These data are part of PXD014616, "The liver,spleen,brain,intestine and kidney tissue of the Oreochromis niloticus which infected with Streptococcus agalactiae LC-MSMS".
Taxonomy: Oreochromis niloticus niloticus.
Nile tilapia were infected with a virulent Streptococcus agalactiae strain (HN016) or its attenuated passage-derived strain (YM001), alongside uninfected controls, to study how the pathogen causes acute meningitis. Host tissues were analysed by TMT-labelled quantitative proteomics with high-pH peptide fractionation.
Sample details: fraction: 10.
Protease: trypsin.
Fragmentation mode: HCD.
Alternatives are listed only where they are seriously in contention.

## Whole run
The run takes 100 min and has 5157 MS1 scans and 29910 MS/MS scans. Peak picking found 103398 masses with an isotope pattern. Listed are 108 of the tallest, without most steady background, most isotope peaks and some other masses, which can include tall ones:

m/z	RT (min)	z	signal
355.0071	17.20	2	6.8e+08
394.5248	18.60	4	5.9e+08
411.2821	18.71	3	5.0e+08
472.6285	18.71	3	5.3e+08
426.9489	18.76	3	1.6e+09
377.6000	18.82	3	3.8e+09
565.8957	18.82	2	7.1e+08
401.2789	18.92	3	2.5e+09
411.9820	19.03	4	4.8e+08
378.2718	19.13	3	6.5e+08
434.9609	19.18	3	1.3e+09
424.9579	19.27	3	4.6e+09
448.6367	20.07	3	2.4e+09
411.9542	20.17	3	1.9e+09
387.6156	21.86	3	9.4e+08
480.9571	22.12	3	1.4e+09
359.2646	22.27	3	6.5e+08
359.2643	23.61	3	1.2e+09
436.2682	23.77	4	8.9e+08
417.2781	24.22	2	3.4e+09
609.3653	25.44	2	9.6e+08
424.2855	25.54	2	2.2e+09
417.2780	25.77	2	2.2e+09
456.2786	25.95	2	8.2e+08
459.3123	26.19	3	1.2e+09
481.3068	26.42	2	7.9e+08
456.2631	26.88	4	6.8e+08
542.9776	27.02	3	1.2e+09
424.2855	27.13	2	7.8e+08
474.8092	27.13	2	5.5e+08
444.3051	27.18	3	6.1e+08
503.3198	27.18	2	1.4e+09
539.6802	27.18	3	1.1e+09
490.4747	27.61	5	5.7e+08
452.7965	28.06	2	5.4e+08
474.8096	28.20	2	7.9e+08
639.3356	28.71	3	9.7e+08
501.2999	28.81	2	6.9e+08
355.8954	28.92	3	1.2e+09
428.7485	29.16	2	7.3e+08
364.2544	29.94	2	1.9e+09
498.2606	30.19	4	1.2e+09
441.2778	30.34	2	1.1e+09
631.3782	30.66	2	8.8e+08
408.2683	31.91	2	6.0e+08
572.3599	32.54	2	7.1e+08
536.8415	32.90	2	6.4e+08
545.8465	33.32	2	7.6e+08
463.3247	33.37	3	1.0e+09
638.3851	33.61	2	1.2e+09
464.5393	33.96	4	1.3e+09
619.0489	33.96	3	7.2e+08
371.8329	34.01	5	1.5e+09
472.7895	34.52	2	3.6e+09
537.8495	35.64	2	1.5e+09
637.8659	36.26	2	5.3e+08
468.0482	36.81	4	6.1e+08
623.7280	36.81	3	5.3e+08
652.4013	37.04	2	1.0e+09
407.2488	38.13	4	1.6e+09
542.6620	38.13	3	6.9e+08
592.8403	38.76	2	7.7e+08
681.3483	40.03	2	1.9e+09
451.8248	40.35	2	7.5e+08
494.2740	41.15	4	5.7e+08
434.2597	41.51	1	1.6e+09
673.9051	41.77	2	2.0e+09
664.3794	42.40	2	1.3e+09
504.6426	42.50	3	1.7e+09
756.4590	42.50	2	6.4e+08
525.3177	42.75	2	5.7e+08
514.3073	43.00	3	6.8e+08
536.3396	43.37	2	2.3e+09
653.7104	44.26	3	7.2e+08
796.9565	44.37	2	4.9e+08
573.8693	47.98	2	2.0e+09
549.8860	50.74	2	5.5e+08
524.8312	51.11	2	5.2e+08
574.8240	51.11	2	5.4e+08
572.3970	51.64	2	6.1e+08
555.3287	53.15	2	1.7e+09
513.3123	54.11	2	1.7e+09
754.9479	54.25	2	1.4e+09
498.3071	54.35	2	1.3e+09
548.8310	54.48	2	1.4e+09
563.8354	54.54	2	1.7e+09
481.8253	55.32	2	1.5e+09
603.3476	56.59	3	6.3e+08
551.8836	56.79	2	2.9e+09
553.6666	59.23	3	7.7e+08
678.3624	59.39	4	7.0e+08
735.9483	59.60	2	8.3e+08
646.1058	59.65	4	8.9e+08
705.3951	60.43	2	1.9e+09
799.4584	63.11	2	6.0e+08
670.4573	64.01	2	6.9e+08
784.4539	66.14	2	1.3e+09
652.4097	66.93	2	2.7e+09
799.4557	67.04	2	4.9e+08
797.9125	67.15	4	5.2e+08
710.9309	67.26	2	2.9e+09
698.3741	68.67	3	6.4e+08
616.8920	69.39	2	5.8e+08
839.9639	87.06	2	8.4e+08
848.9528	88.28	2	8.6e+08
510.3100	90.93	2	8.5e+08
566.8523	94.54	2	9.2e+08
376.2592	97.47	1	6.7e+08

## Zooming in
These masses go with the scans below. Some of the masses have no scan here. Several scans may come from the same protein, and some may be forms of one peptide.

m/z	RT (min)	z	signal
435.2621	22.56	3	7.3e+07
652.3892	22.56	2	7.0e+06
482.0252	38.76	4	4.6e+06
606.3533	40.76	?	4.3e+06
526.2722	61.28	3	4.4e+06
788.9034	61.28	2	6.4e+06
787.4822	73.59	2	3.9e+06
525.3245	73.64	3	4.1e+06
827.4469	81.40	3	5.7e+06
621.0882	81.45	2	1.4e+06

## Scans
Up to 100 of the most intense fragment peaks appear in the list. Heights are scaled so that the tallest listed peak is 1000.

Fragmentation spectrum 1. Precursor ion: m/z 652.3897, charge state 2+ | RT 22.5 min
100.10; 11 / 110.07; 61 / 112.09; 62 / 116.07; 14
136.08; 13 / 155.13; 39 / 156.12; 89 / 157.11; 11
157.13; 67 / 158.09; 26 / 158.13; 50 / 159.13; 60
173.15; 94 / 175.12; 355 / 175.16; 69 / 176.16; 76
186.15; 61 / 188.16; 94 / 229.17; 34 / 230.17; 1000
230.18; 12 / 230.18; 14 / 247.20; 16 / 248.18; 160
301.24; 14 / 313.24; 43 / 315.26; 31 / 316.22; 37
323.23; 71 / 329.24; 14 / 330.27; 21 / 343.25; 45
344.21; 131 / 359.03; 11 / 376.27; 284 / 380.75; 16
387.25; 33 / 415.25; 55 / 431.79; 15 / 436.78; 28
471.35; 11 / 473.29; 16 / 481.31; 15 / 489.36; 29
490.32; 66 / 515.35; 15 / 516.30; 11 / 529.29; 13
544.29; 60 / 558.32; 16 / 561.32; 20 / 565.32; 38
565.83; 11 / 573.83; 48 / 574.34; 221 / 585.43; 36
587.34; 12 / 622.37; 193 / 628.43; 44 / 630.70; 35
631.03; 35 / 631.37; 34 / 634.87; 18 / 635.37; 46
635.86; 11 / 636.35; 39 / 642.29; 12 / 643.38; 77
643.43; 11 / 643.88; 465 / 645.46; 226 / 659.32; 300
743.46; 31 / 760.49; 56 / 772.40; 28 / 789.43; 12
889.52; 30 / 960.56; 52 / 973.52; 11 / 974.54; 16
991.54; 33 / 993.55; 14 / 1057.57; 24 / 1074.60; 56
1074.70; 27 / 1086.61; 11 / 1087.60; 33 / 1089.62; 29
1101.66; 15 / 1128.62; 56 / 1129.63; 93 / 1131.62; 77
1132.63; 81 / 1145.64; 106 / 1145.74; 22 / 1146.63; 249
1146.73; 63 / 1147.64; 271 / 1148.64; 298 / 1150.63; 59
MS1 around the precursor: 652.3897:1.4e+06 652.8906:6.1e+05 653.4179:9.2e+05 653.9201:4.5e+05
ID: [TMT6plex]-NAEDLK[TMT6plex]R 0.99
From: Keratin 18b (LOC100696071, I3KTF3) (or a close relative)
Peak identities: R-NH3 immonium at 112.09, y(1)-H2O at 157.11, y(1)-NH3 at 158.09, y(1) at 175.12, intact tag at 230.17, a(1) at 316.22, b(1) at 344.21, y(4)(2+) at 380.75, a(2) at 387.25, b(2) at 415.25, y(2)-NH3 at 515.35, a(3) at 516.30, b(3) at 544.29, y(3)-NH3 at 628.43, b(4)-NH3 at 642.29, p-H2O(2+) at 643.38, p-NH3(2+) at 643.88, y(3) at 645.46, b(4) at 659.32, y(4)-NH3 at 743.46, y(4) at 760.49, b(5) at 772.40, y(6) at 960.56

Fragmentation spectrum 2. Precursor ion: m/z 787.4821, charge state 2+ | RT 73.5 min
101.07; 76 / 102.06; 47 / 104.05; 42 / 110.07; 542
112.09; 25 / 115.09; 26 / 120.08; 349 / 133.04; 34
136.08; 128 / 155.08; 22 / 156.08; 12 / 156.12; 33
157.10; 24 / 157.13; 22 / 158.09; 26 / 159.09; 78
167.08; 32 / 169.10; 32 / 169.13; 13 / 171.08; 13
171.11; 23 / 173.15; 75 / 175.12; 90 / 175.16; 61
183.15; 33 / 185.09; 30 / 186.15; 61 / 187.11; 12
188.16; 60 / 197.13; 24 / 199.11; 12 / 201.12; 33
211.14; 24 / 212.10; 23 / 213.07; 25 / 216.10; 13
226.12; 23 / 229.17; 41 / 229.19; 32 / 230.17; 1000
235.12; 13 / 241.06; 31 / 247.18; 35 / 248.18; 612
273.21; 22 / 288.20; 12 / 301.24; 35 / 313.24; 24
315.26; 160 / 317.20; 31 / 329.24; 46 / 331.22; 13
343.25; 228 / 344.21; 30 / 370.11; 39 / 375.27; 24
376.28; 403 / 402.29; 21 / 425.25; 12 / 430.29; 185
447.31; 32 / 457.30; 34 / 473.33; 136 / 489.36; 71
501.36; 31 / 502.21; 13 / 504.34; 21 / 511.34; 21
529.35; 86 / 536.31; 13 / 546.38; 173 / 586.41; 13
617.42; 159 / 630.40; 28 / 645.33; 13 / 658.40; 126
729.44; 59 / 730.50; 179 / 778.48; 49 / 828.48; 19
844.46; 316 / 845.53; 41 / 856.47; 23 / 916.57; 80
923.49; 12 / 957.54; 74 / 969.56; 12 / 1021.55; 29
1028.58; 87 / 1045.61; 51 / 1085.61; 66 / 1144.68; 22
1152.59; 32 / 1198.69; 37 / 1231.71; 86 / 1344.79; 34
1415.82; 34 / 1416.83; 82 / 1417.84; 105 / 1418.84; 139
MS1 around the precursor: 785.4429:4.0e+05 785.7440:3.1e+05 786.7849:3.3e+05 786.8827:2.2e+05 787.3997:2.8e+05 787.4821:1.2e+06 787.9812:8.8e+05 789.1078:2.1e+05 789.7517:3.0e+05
ID: [TMT6plex]-LSVEADIAGLK[TMT6plex] 0.99
From: Keratin 18b (LOC100696071, I3KTF3) (or a close relative)
Peak identities: E immonium at 102.06, intact tag at 230.17, a(1) at 315.26, b(1) at 343.25, y(1) at 376.28, a(2) at 402.29, b(2) at 430.29, y(2) at 489.36, a(3) at 501.36, b(3)-H2O at 511.34, b(3) at 529.35, y(3) at 546.38, y(4) at 617.42, a(4) at 630.40, b(4) at 658.40, b(5) at 729.44, y(5) at 730.50, p-H2O(2+) at 778.48, b(6) at 844.46, y(6) at 845.53, y(7) at 916.57, b(7) at 957.54, b(8) at 1028.58, y(8) at 1045.61, b(9) at 1085.61, y(9) at 1144.68, b(10) at 1198.69, y(10) at 1231.71

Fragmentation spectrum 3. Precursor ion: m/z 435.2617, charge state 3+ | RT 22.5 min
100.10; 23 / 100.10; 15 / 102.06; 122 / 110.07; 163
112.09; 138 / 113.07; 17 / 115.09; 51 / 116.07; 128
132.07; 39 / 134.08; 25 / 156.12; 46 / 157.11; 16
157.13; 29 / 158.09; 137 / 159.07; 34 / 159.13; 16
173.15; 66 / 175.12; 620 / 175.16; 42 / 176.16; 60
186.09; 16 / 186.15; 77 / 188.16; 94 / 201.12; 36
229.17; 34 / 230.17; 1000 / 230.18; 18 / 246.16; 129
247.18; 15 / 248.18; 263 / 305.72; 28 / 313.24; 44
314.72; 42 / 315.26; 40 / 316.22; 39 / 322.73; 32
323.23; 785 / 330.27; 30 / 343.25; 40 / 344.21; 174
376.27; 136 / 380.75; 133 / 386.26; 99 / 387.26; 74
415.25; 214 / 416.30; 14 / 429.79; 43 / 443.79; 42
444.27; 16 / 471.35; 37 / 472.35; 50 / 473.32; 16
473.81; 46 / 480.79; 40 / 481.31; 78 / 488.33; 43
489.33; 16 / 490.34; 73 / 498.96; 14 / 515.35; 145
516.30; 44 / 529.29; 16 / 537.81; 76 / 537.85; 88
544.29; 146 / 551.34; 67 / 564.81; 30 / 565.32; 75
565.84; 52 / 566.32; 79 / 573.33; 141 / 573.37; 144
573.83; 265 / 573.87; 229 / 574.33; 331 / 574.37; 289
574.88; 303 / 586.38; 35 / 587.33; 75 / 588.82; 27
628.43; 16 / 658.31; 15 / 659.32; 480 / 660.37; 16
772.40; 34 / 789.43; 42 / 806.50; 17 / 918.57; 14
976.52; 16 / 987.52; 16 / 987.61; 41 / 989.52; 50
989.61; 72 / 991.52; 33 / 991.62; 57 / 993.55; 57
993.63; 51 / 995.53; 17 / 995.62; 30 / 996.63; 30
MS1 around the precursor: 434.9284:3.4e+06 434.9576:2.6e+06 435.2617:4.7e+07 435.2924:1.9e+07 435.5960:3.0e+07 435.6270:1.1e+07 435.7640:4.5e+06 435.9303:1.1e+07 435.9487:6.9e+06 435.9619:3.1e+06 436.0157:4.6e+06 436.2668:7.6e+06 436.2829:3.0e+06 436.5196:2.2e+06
Same neutral mass as scan 1, at another charge and at about the same time. Shared peaks include scan 1's b(1), b(2), b(3), b(4), b(5), y(1) and y(4)(2+).
ID: [TMT6plex]-NAEDLK[TMT6plex]R 0.98
From: Keratin 18b (LOC100696071, I3KTF3) (or a close relative)
Peak identities: E immonium at 102.06, R-NH3 immonium at 112.09, y(1)-H2O at 157.11, y(1)-NH3 at 158.09, y(1) at 175.12, intact tag at 230.17, y(3)-NH3(2+) at 314.72, a(1) at 316.22, y(3)(2+) at 323.23, b(1) at 344.21, y(4)(2+) at 380.75, a(2) at 387.26, b(2) at 415.25, y(6)(2+) at 480.79, y(2)-NH3 at 515.35, a(3) at 516.30, b(3) at 544.29, int. DLK[TMT6plex] at 586.38, y(3)-NH3 at 628.43, b(4) at 659.32, b(5) at 772.40

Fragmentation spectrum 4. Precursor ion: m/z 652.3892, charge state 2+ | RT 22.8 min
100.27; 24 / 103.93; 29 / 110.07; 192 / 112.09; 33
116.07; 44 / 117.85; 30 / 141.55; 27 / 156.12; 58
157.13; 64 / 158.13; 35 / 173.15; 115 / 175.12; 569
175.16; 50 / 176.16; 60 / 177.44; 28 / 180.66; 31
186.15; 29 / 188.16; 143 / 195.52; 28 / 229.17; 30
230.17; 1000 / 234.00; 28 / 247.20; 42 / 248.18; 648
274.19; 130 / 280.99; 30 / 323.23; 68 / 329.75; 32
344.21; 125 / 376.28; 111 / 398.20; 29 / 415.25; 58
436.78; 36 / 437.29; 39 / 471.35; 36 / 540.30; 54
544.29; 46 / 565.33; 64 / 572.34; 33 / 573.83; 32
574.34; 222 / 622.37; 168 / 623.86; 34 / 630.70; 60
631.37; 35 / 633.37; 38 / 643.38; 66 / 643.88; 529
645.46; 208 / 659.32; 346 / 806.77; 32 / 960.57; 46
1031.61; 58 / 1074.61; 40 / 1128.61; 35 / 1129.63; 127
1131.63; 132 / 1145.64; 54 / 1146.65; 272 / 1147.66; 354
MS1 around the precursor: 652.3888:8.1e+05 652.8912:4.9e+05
Same neutral mass as scan 3, at another charge and at about the same time. Shared peaks include scan 3's b(1), b(2), b(3), b(4) and y(1).
ID: [TMT6plex]-NAEDLK[TMT6plex]R 0.80; alternatively none of these 0.20
From: Keratin 18b (LOC100696071, I3KTF3) (or a close relative), if the peptide is right
Peak identities: R-NH3 immonium at 112.09, y(1) at 175.12, intact tag at 230.17, b(1) at 344.21, b(2) at 415.25, b(3) at 544.29, b(6)(2+) at 565.33, p-H2O(2+) at 643.38, p-NH3(2+) at 643.88, y(3) at 645.46, b(4) at 659.32, y(6) at 960.57

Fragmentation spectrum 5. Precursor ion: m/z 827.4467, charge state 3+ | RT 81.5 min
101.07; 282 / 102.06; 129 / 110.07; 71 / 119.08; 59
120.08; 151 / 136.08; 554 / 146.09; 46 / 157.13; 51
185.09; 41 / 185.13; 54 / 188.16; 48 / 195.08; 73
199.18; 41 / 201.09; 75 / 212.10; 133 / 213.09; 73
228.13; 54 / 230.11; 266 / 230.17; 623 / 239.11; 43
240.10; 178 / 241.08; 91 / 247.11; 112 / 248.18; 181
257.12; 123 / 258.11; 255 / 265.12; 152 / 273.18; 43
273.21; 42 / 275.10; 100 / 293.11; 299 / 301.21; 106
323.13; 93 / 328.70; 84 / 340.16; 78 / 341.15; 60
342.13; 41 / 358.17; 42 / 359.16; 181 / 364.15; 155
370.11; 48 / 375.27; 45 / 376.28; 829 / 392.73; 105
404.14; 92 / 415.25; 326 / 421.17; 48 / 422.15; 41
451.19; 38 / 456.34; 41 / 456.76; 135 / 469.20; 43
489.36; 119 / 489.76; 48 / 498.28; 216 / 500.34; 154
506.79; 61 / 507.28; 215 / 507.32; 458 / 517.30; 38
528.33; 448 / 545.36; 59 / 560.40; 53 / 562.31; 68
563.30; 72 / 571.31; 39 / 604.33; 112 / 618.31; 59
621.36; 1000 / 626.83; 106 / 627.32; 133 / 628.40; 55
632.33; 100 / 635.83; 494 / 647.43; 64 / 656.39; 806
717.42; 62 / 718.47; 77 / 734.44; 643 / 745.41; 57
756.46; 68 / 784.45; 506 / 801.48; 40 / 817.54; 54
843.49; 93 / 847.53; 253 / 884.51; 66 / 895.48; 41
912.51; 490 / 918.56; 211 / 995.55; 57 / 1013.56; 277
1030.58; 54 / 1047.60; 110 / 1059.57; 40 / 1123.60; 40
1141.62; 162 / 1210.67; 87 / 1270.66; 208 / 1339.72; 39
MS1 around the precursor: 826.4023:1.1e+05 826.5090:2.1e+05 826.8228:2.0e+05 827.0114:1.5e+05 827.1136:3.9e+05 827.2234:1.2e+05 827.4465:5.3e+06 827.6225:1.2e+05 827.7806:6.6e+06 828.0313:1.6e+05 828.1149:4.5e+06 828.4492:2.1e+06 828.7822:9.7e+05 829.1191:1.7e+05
ID: [TMT6plex]-ANIQQQTQEYEALLNMK[TMT6plex] 0.99
From: Keratin 18b (LOC100696071, I3KTF3) (or a close relative)
Peak identities: Q immonium at 101.07, E immonium at 102.06, Y immonium at 136.08, int. AL-CO at 157.13, int. AL at 185.13, int. EA at 201.09, int. QT-H2O at 212.10, int. NI at 228.13, int. QT at 230.11, intact tag at 230.17, int. QE-H2O at 240.10, int. QQ at 257.12, int. QE at 258.11, int. EY-CO at 265.12, a(1) at 273.21, int. EY-H2O at 275.10, int. EY at 293.11, b(1) at 301.21, int. QQT-H2O at 340.16, int. TQE-H2O at 341.15, int. QQT at 358.17, int. TQE at 359.16, int. YEA at 364.15, y(1) at 376.28, int. EYE-H2O at 404.14, b(2) at 415.25, int. QEY at 421.17, int. EYE at 422.15, a(3) at 500.34, y(2) at 507.32, b(3) at 528.33, y(3)-NH3 at 604.33, y(3) at 621.36, a(4) at 628.40, b(4) at 656.39, y(4)-NH3 at 717.42, y(4) at 734.44, a(5) at 756.46, b(5) at 784.45, y(5) at 847.53, a(6) at 884.51, b(6)-NH3 at 895.48, b(6) at 912.51, y(6) at 918.56, b(7)-H2O at 995.55, b(7) at 1013.56, y(7)-NH3 at 1030.58, y(7) at 1047.60, b(8)-H2O at 1123.60, b(8) at 1141.62, y(8) at 1210.67, b(9) at 1270.66, y(9) at 1339.72

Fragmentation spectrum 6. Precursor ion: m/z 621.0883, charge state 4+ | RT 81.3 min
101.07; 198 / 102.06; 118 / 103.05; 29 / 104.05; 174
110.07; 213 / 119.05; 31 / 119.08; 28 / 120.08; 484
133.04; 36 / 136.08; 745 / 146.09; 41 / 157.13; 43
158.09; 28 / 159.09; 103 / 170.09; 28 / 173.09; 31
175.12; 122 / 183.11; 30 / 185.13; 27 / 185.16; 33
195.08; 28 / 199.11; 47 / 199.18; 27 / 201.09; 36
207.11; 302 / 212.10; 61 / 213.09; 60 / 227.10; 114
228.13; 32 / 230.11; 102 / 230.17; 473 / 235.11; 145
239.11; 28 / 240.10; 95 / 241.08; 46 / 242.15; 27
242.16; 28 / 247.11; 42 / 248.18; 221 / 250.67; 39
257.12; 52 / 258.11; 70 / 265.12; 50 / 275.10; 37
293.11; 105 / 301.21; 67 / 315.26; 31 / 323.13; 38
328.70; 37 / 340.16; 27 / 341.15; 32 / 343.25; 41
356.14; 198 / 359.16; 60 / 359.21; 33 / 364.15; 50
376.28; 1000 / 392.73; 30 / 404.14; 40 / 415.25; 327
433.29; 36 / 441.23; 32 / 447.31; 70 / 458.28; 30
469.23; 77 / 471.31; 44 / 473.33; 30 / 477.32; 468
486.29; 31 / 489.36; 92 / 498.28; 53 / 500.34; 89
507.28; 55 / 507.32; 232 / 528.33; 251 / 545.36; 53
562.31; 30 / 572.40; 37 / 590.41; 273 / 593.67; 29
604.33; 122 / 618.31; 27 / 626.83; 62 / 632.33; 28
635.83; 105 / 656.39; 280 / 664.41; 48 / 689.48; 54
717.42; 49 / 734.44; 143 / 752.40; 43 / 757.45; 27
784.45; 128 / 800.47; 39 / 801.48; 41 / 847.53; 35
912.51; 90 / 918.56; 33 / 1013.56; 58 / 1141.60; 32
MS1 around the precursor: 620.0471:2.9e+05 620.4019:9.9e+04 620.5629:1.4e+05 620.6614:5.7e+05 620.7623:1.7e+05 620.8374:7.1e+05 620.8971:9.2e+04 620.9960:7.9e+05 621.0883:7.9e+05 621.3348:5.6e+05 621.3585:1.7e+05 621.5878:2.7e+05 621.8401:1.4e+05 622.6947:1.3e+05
ID: [TMT6plex]-ANIQQQTQEYEALLNMK[TMT6plex] at M+1 0.99
From: Keratin 18b (LOC100696071, I3KTF3) (or a close relative)
Peak identities: Q immonium at 101.07, E immonium at 102.06, M immonium at 104.05, Y immonium at 136.08, intact tag at 230.17, b(1) at 301.21, int. TQE-H2O at 341.15, int. TQE at 359.16, y(4)-NH3(2+) at 359.21, int. YEA at 364.15, y(1) at 376.28, b(2) at 415.25, a(3) at 500.34, y(2) at 507.32, b(3) at 528.33, y(3)-NH3 at 604.33, b(4) at 656.39, y(4)-NH3 at 717.42, y(4) at 734.44, b(5) at 784.45, y(5) at 847.53, b(6) at 912.51, y(6) at 918.56, b(7) at 1013.56

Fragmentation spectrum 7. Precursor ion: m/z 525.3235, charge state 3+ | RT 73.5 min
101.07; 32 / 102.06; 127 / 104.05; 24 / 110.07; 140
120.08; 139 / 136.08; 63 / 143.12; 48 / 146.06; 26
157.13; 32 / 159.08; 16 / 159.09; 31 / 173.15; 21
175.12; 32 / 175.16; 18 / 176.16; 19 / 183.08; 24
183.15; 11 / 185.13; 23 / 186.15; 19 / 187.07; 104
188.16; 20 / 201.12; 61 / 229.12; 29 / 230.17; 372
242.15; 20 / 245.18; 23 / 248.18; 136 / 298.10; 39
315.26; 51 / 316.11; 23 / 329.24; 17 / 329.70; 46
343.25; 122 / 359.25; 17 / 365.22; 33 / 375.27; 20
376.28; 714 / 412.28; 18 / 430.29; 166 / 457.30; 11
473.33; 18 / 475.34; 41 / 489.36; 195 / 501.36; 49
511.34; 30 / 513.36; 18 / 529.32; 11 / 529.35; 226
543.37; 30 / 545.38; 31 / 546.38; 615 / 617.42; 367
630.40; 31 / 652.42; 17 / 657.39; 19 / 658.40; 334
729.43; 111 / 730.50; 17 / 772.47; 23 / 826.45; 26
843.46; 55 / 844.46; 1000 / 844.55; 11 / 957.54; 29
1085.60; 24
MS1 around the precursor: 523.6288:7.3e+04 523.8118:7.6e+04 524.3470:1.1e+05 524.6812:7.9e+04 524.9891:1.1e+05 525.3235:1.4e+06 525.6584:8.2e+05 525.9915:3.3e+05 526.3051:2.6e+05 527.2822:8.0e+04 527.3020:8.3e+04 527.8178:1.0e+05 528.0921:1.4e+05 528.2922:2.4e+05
The same neutral mass as scan 2, in a different charge state and at about the same time. The peaks in common include that scan's b(6), b(7), b(9), y(1), y(2), y(3), y(4) and y(5).
ID: [TMT6plex]-LSVEADIAGLK[TMT6plex] 0.99
From: Keratin 18b (LOC100696071, I3KTF3) (or a close relative)
Peak identities: E immonium at 102.06, int. IA-CO at 157.13, int. AD-CO at 159.08, int. IA at 185.13, int. AD at 187.07, int. VE-CO at 201.12, int. VE at 229.12, intact tag at 230.17, int. IAG at 242.15, y(2)(2+) at 245.18, int. EAD-H2O at 298.10, a(1) at 315.26, int. EAD at 316.11, b(1) at 343.25, y(1)-NH3 at 359.25, y(1) at 376.28, b(2)-H2O at 412.28, b(2) at 430.29, y(2) at 489.36, a(3) at 501.36, b(3)-H2O at 511.34, b(3) at 529.35, y(3) at 546.38, y(4) at 617.42, a(4) at 630.40, b(4) at 658.40, b(5) at 729.43, y(5) at 730.50, b(6)-H2O at 826.45, b(6) at 844.46, b(7) at 957.54, b(9) at 1085.60

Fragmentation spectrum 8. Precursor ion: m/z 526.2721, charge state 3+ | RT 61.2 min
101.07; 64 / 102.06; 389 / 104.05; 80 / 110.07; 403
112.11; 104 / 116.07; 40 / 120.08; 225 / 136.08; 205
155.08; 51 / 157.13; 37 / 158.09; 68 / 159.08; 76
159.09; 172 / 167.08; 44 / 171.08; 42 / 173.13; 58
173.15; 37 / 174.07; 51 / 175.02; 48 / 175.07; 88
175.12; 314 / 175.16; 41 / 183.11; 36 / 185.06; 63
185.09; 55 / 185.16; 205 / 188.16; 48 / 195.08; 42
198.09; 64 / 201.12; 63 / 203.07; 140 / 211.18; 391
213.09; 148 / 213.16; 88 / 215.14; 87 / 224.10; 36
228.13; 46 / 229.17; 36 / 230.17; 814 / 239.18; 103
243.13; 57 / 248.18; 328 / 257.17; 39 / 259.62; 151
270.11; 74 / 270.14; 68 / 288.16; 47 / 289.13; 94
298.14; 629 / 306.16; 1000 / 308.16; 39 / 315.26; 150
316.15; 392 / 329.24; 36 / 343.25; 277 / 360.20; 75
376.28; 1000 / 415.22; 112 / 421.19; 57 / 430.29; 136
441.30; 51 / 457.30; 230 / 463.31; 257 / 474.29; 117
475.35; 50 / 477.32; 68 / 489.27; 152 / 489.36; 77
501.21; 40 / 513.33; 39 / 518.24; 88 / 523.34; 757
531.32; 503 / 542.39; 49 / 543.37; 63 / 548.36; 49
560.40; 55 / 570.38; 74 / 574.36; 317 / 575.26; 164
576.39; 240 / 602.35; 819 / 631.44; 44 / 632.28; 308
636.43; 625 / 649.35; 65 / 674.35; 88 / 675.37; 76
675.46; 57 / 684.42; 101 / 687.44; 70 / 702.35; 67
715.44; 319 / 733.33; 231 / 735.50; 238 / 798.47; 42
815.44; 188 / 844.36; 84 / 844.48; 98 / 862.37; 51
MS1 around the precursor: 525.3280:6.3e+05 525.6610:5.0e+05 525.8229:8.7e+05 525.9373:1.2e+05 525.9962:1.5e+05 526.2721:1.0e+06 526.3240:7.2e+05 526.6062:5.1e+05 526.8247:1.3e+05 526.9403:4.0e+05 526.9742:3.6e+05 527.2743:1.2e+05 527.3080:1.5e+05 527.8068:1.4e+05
ID: [TMT6plex]-IMGALETGGPDMR 0.99
From: Keratin 18b (LOC100696071, I3KTF3) (or a close relative)
Peak identities: E immonium at 102.06, M immonium at 104.05, y(1)-NH3 at 158.09, y(1) at 175.12, intact tag at 230.17, y(4)(2+) at 259.62, int. GPD at 270.11, y(2)-NH3 at 289.13, y(2) at 306.16, a(1) at 315.26, b(1) at 343.25, int. ALET at 415.22, y(3) at 421.19, b(2) at 474.29, y(4)-NH3 at 501.21, y(4) at 518.24, b(3) at 531.32, a(4) at 574.36, y(5) at 575.26, b(4) at 602.35, y(6) at 632.28, a(5) at 687.44, b(5) at 715.44, y(7) at 733.33, y(8)-H2O at 844.36, b(6) at 844.48, y(8) at 862.37

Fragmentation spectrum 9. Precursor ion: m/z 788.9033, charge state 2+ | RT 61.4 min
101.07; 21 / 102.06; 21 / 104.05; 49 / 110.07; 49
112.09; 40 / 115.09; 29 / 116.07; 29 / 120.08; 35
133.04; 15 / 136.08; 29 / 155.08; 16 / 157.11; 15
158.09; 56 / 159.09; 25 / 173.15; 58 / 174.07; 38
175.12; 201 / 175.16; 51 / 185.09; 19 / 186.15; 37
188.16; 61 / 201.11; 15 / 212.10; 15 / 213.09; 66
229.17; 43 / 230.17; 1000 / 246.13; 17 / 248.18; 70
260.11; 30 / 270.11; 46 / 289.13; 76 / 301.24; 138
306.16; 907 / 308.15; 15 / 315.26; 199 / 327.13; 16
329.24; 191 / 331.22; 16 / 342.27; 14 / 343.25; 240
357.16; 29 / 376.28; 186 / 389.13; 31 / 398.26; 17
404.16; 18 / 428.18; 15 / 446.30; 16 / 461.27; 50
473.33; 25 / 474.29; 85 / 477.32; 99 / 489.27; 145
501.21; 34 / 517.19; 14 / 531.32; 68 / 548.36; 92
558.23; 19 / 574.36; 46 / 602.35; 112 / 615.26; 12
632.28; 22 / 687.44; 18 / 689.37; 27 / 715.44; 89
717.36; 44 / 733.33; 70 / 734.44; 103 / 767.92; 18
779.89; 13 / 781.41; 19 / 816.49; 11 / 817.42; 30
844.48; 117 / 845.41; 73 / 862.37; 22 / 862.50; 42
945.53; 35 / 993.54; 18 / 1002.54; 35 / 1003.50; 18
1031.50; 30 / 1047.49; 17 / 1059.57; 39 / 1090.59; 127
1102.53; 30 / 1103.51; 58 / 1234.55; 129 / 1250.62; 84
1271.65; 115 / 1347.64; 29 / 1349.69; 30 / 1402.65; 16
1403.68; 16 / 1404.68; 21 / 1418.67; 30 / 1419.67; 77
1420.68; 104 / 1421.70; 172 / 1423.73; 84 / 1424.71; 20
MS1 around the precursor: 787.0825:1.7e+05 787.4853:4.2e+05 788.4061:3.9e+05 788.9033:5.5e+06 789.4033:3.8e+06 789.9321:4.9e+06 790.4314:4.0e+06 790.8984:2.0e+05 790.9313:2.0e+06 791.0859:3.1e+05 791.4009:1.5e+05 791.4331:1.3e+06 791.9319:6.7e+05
The same neutral mass as scan 8, in a different charge state and at about the same time. Recurring here: scan 8's b(4), b(5), b(6), y(1), y(2), y(6), y(7) and y(8).
ID: [TMT6plex]-IMGALETGGPDMR 0.99
From: Keratin 18b (LOC100696071, I3KTF3) (or a close relative)
Peak identities: E immonium at 102.06, M immonium at 104.05, R-NH3 immonium at 112.09, y(1)-H2O at 157.11, y(1)-NH3 at 158.09, y(1) at 175.12, int. GGP at 212.10, intact tag at 230.17, int. MGA at 260.11, int. GPD at 270.11, y(2)-NH3 at 289.13, y(2) at 306.16, a(1) at 315.26, int. GGPD at 327.13, b(1) at 343.25, y(3)-NH3 at 404.16, a(2) at 446.30, b(2) at 474.29, y(4)-NH3 at 501.21, b(3) at 531.32, y(5)-NH3 at 558.23, a(4) at 574.36, b(4) at 602.35, y(6)-NH3 at 615.26, y(6) at 632.28, a(5) at 687.44, b(5) at 715.44, y(7) at 733.33, p-H2O(2+) at 779.89, a(6) at 816.49, b(6) at 844.48, y(8) at 862.37, b(7) at 945.53, b(8) at 1002.54, b(9) at 1059.57, y(11) at 1103.51, y(12) at 1234.55, b(11) at 1271.65

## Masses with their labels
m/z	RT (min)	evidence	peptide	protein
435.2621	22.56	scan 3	[TMT6plex]-NAEDLK[TMT6plex]R	Keratin 18b (I3KTF3) (or a close relative)
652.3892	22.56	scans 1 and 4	[TMT6plex]-NAEDLK[TMT6plex]R	Keratin 18b (I3KTF3) (or a close relative)
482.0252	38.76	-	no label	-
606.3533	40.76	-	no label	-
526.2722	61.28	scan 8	[TMT6plex]-IMGALETGGPDMR	Keratin 18b (I3KTF3) (or a close relative)
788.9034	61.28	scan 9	[TMT6plex]-IMGALETGGPDMR	Keratin 18b (I3KTF3) (or a close relative)
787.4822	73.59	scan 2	[TMT6plex]-LSVEADIAGLK[TMT6plex]	Keratin 18b (I3KTF3) (or a close relative)
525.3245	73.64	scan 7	[TMT6plex]-LSVEADIAGLK[TMT6plex]	Keratin 18b (I3KTF3) (or a close relative)
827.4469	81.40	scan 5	[TMT6plex]-ANIQQQTQEYEALLNMK[TMT6plex]	Keratin 18b (I3KTF3) (or a close relative)
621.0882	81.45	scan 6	[TMT6plex]-ANIQQQTQEYEALLNMK[TMT6plex] at M+1	Keratin 18b (I3KTF3) (or a close relative)

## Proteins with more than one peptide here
- Scans 1, 2, 3, 5, 6, 7, 8 and 9: 4 peptides of Keratin 18b (LOC100696071, I3KTF3). These scans cover residues 120-132, 184-194, 271-277 and 362-378 of its 410 residues. Scan 4 may belong here too.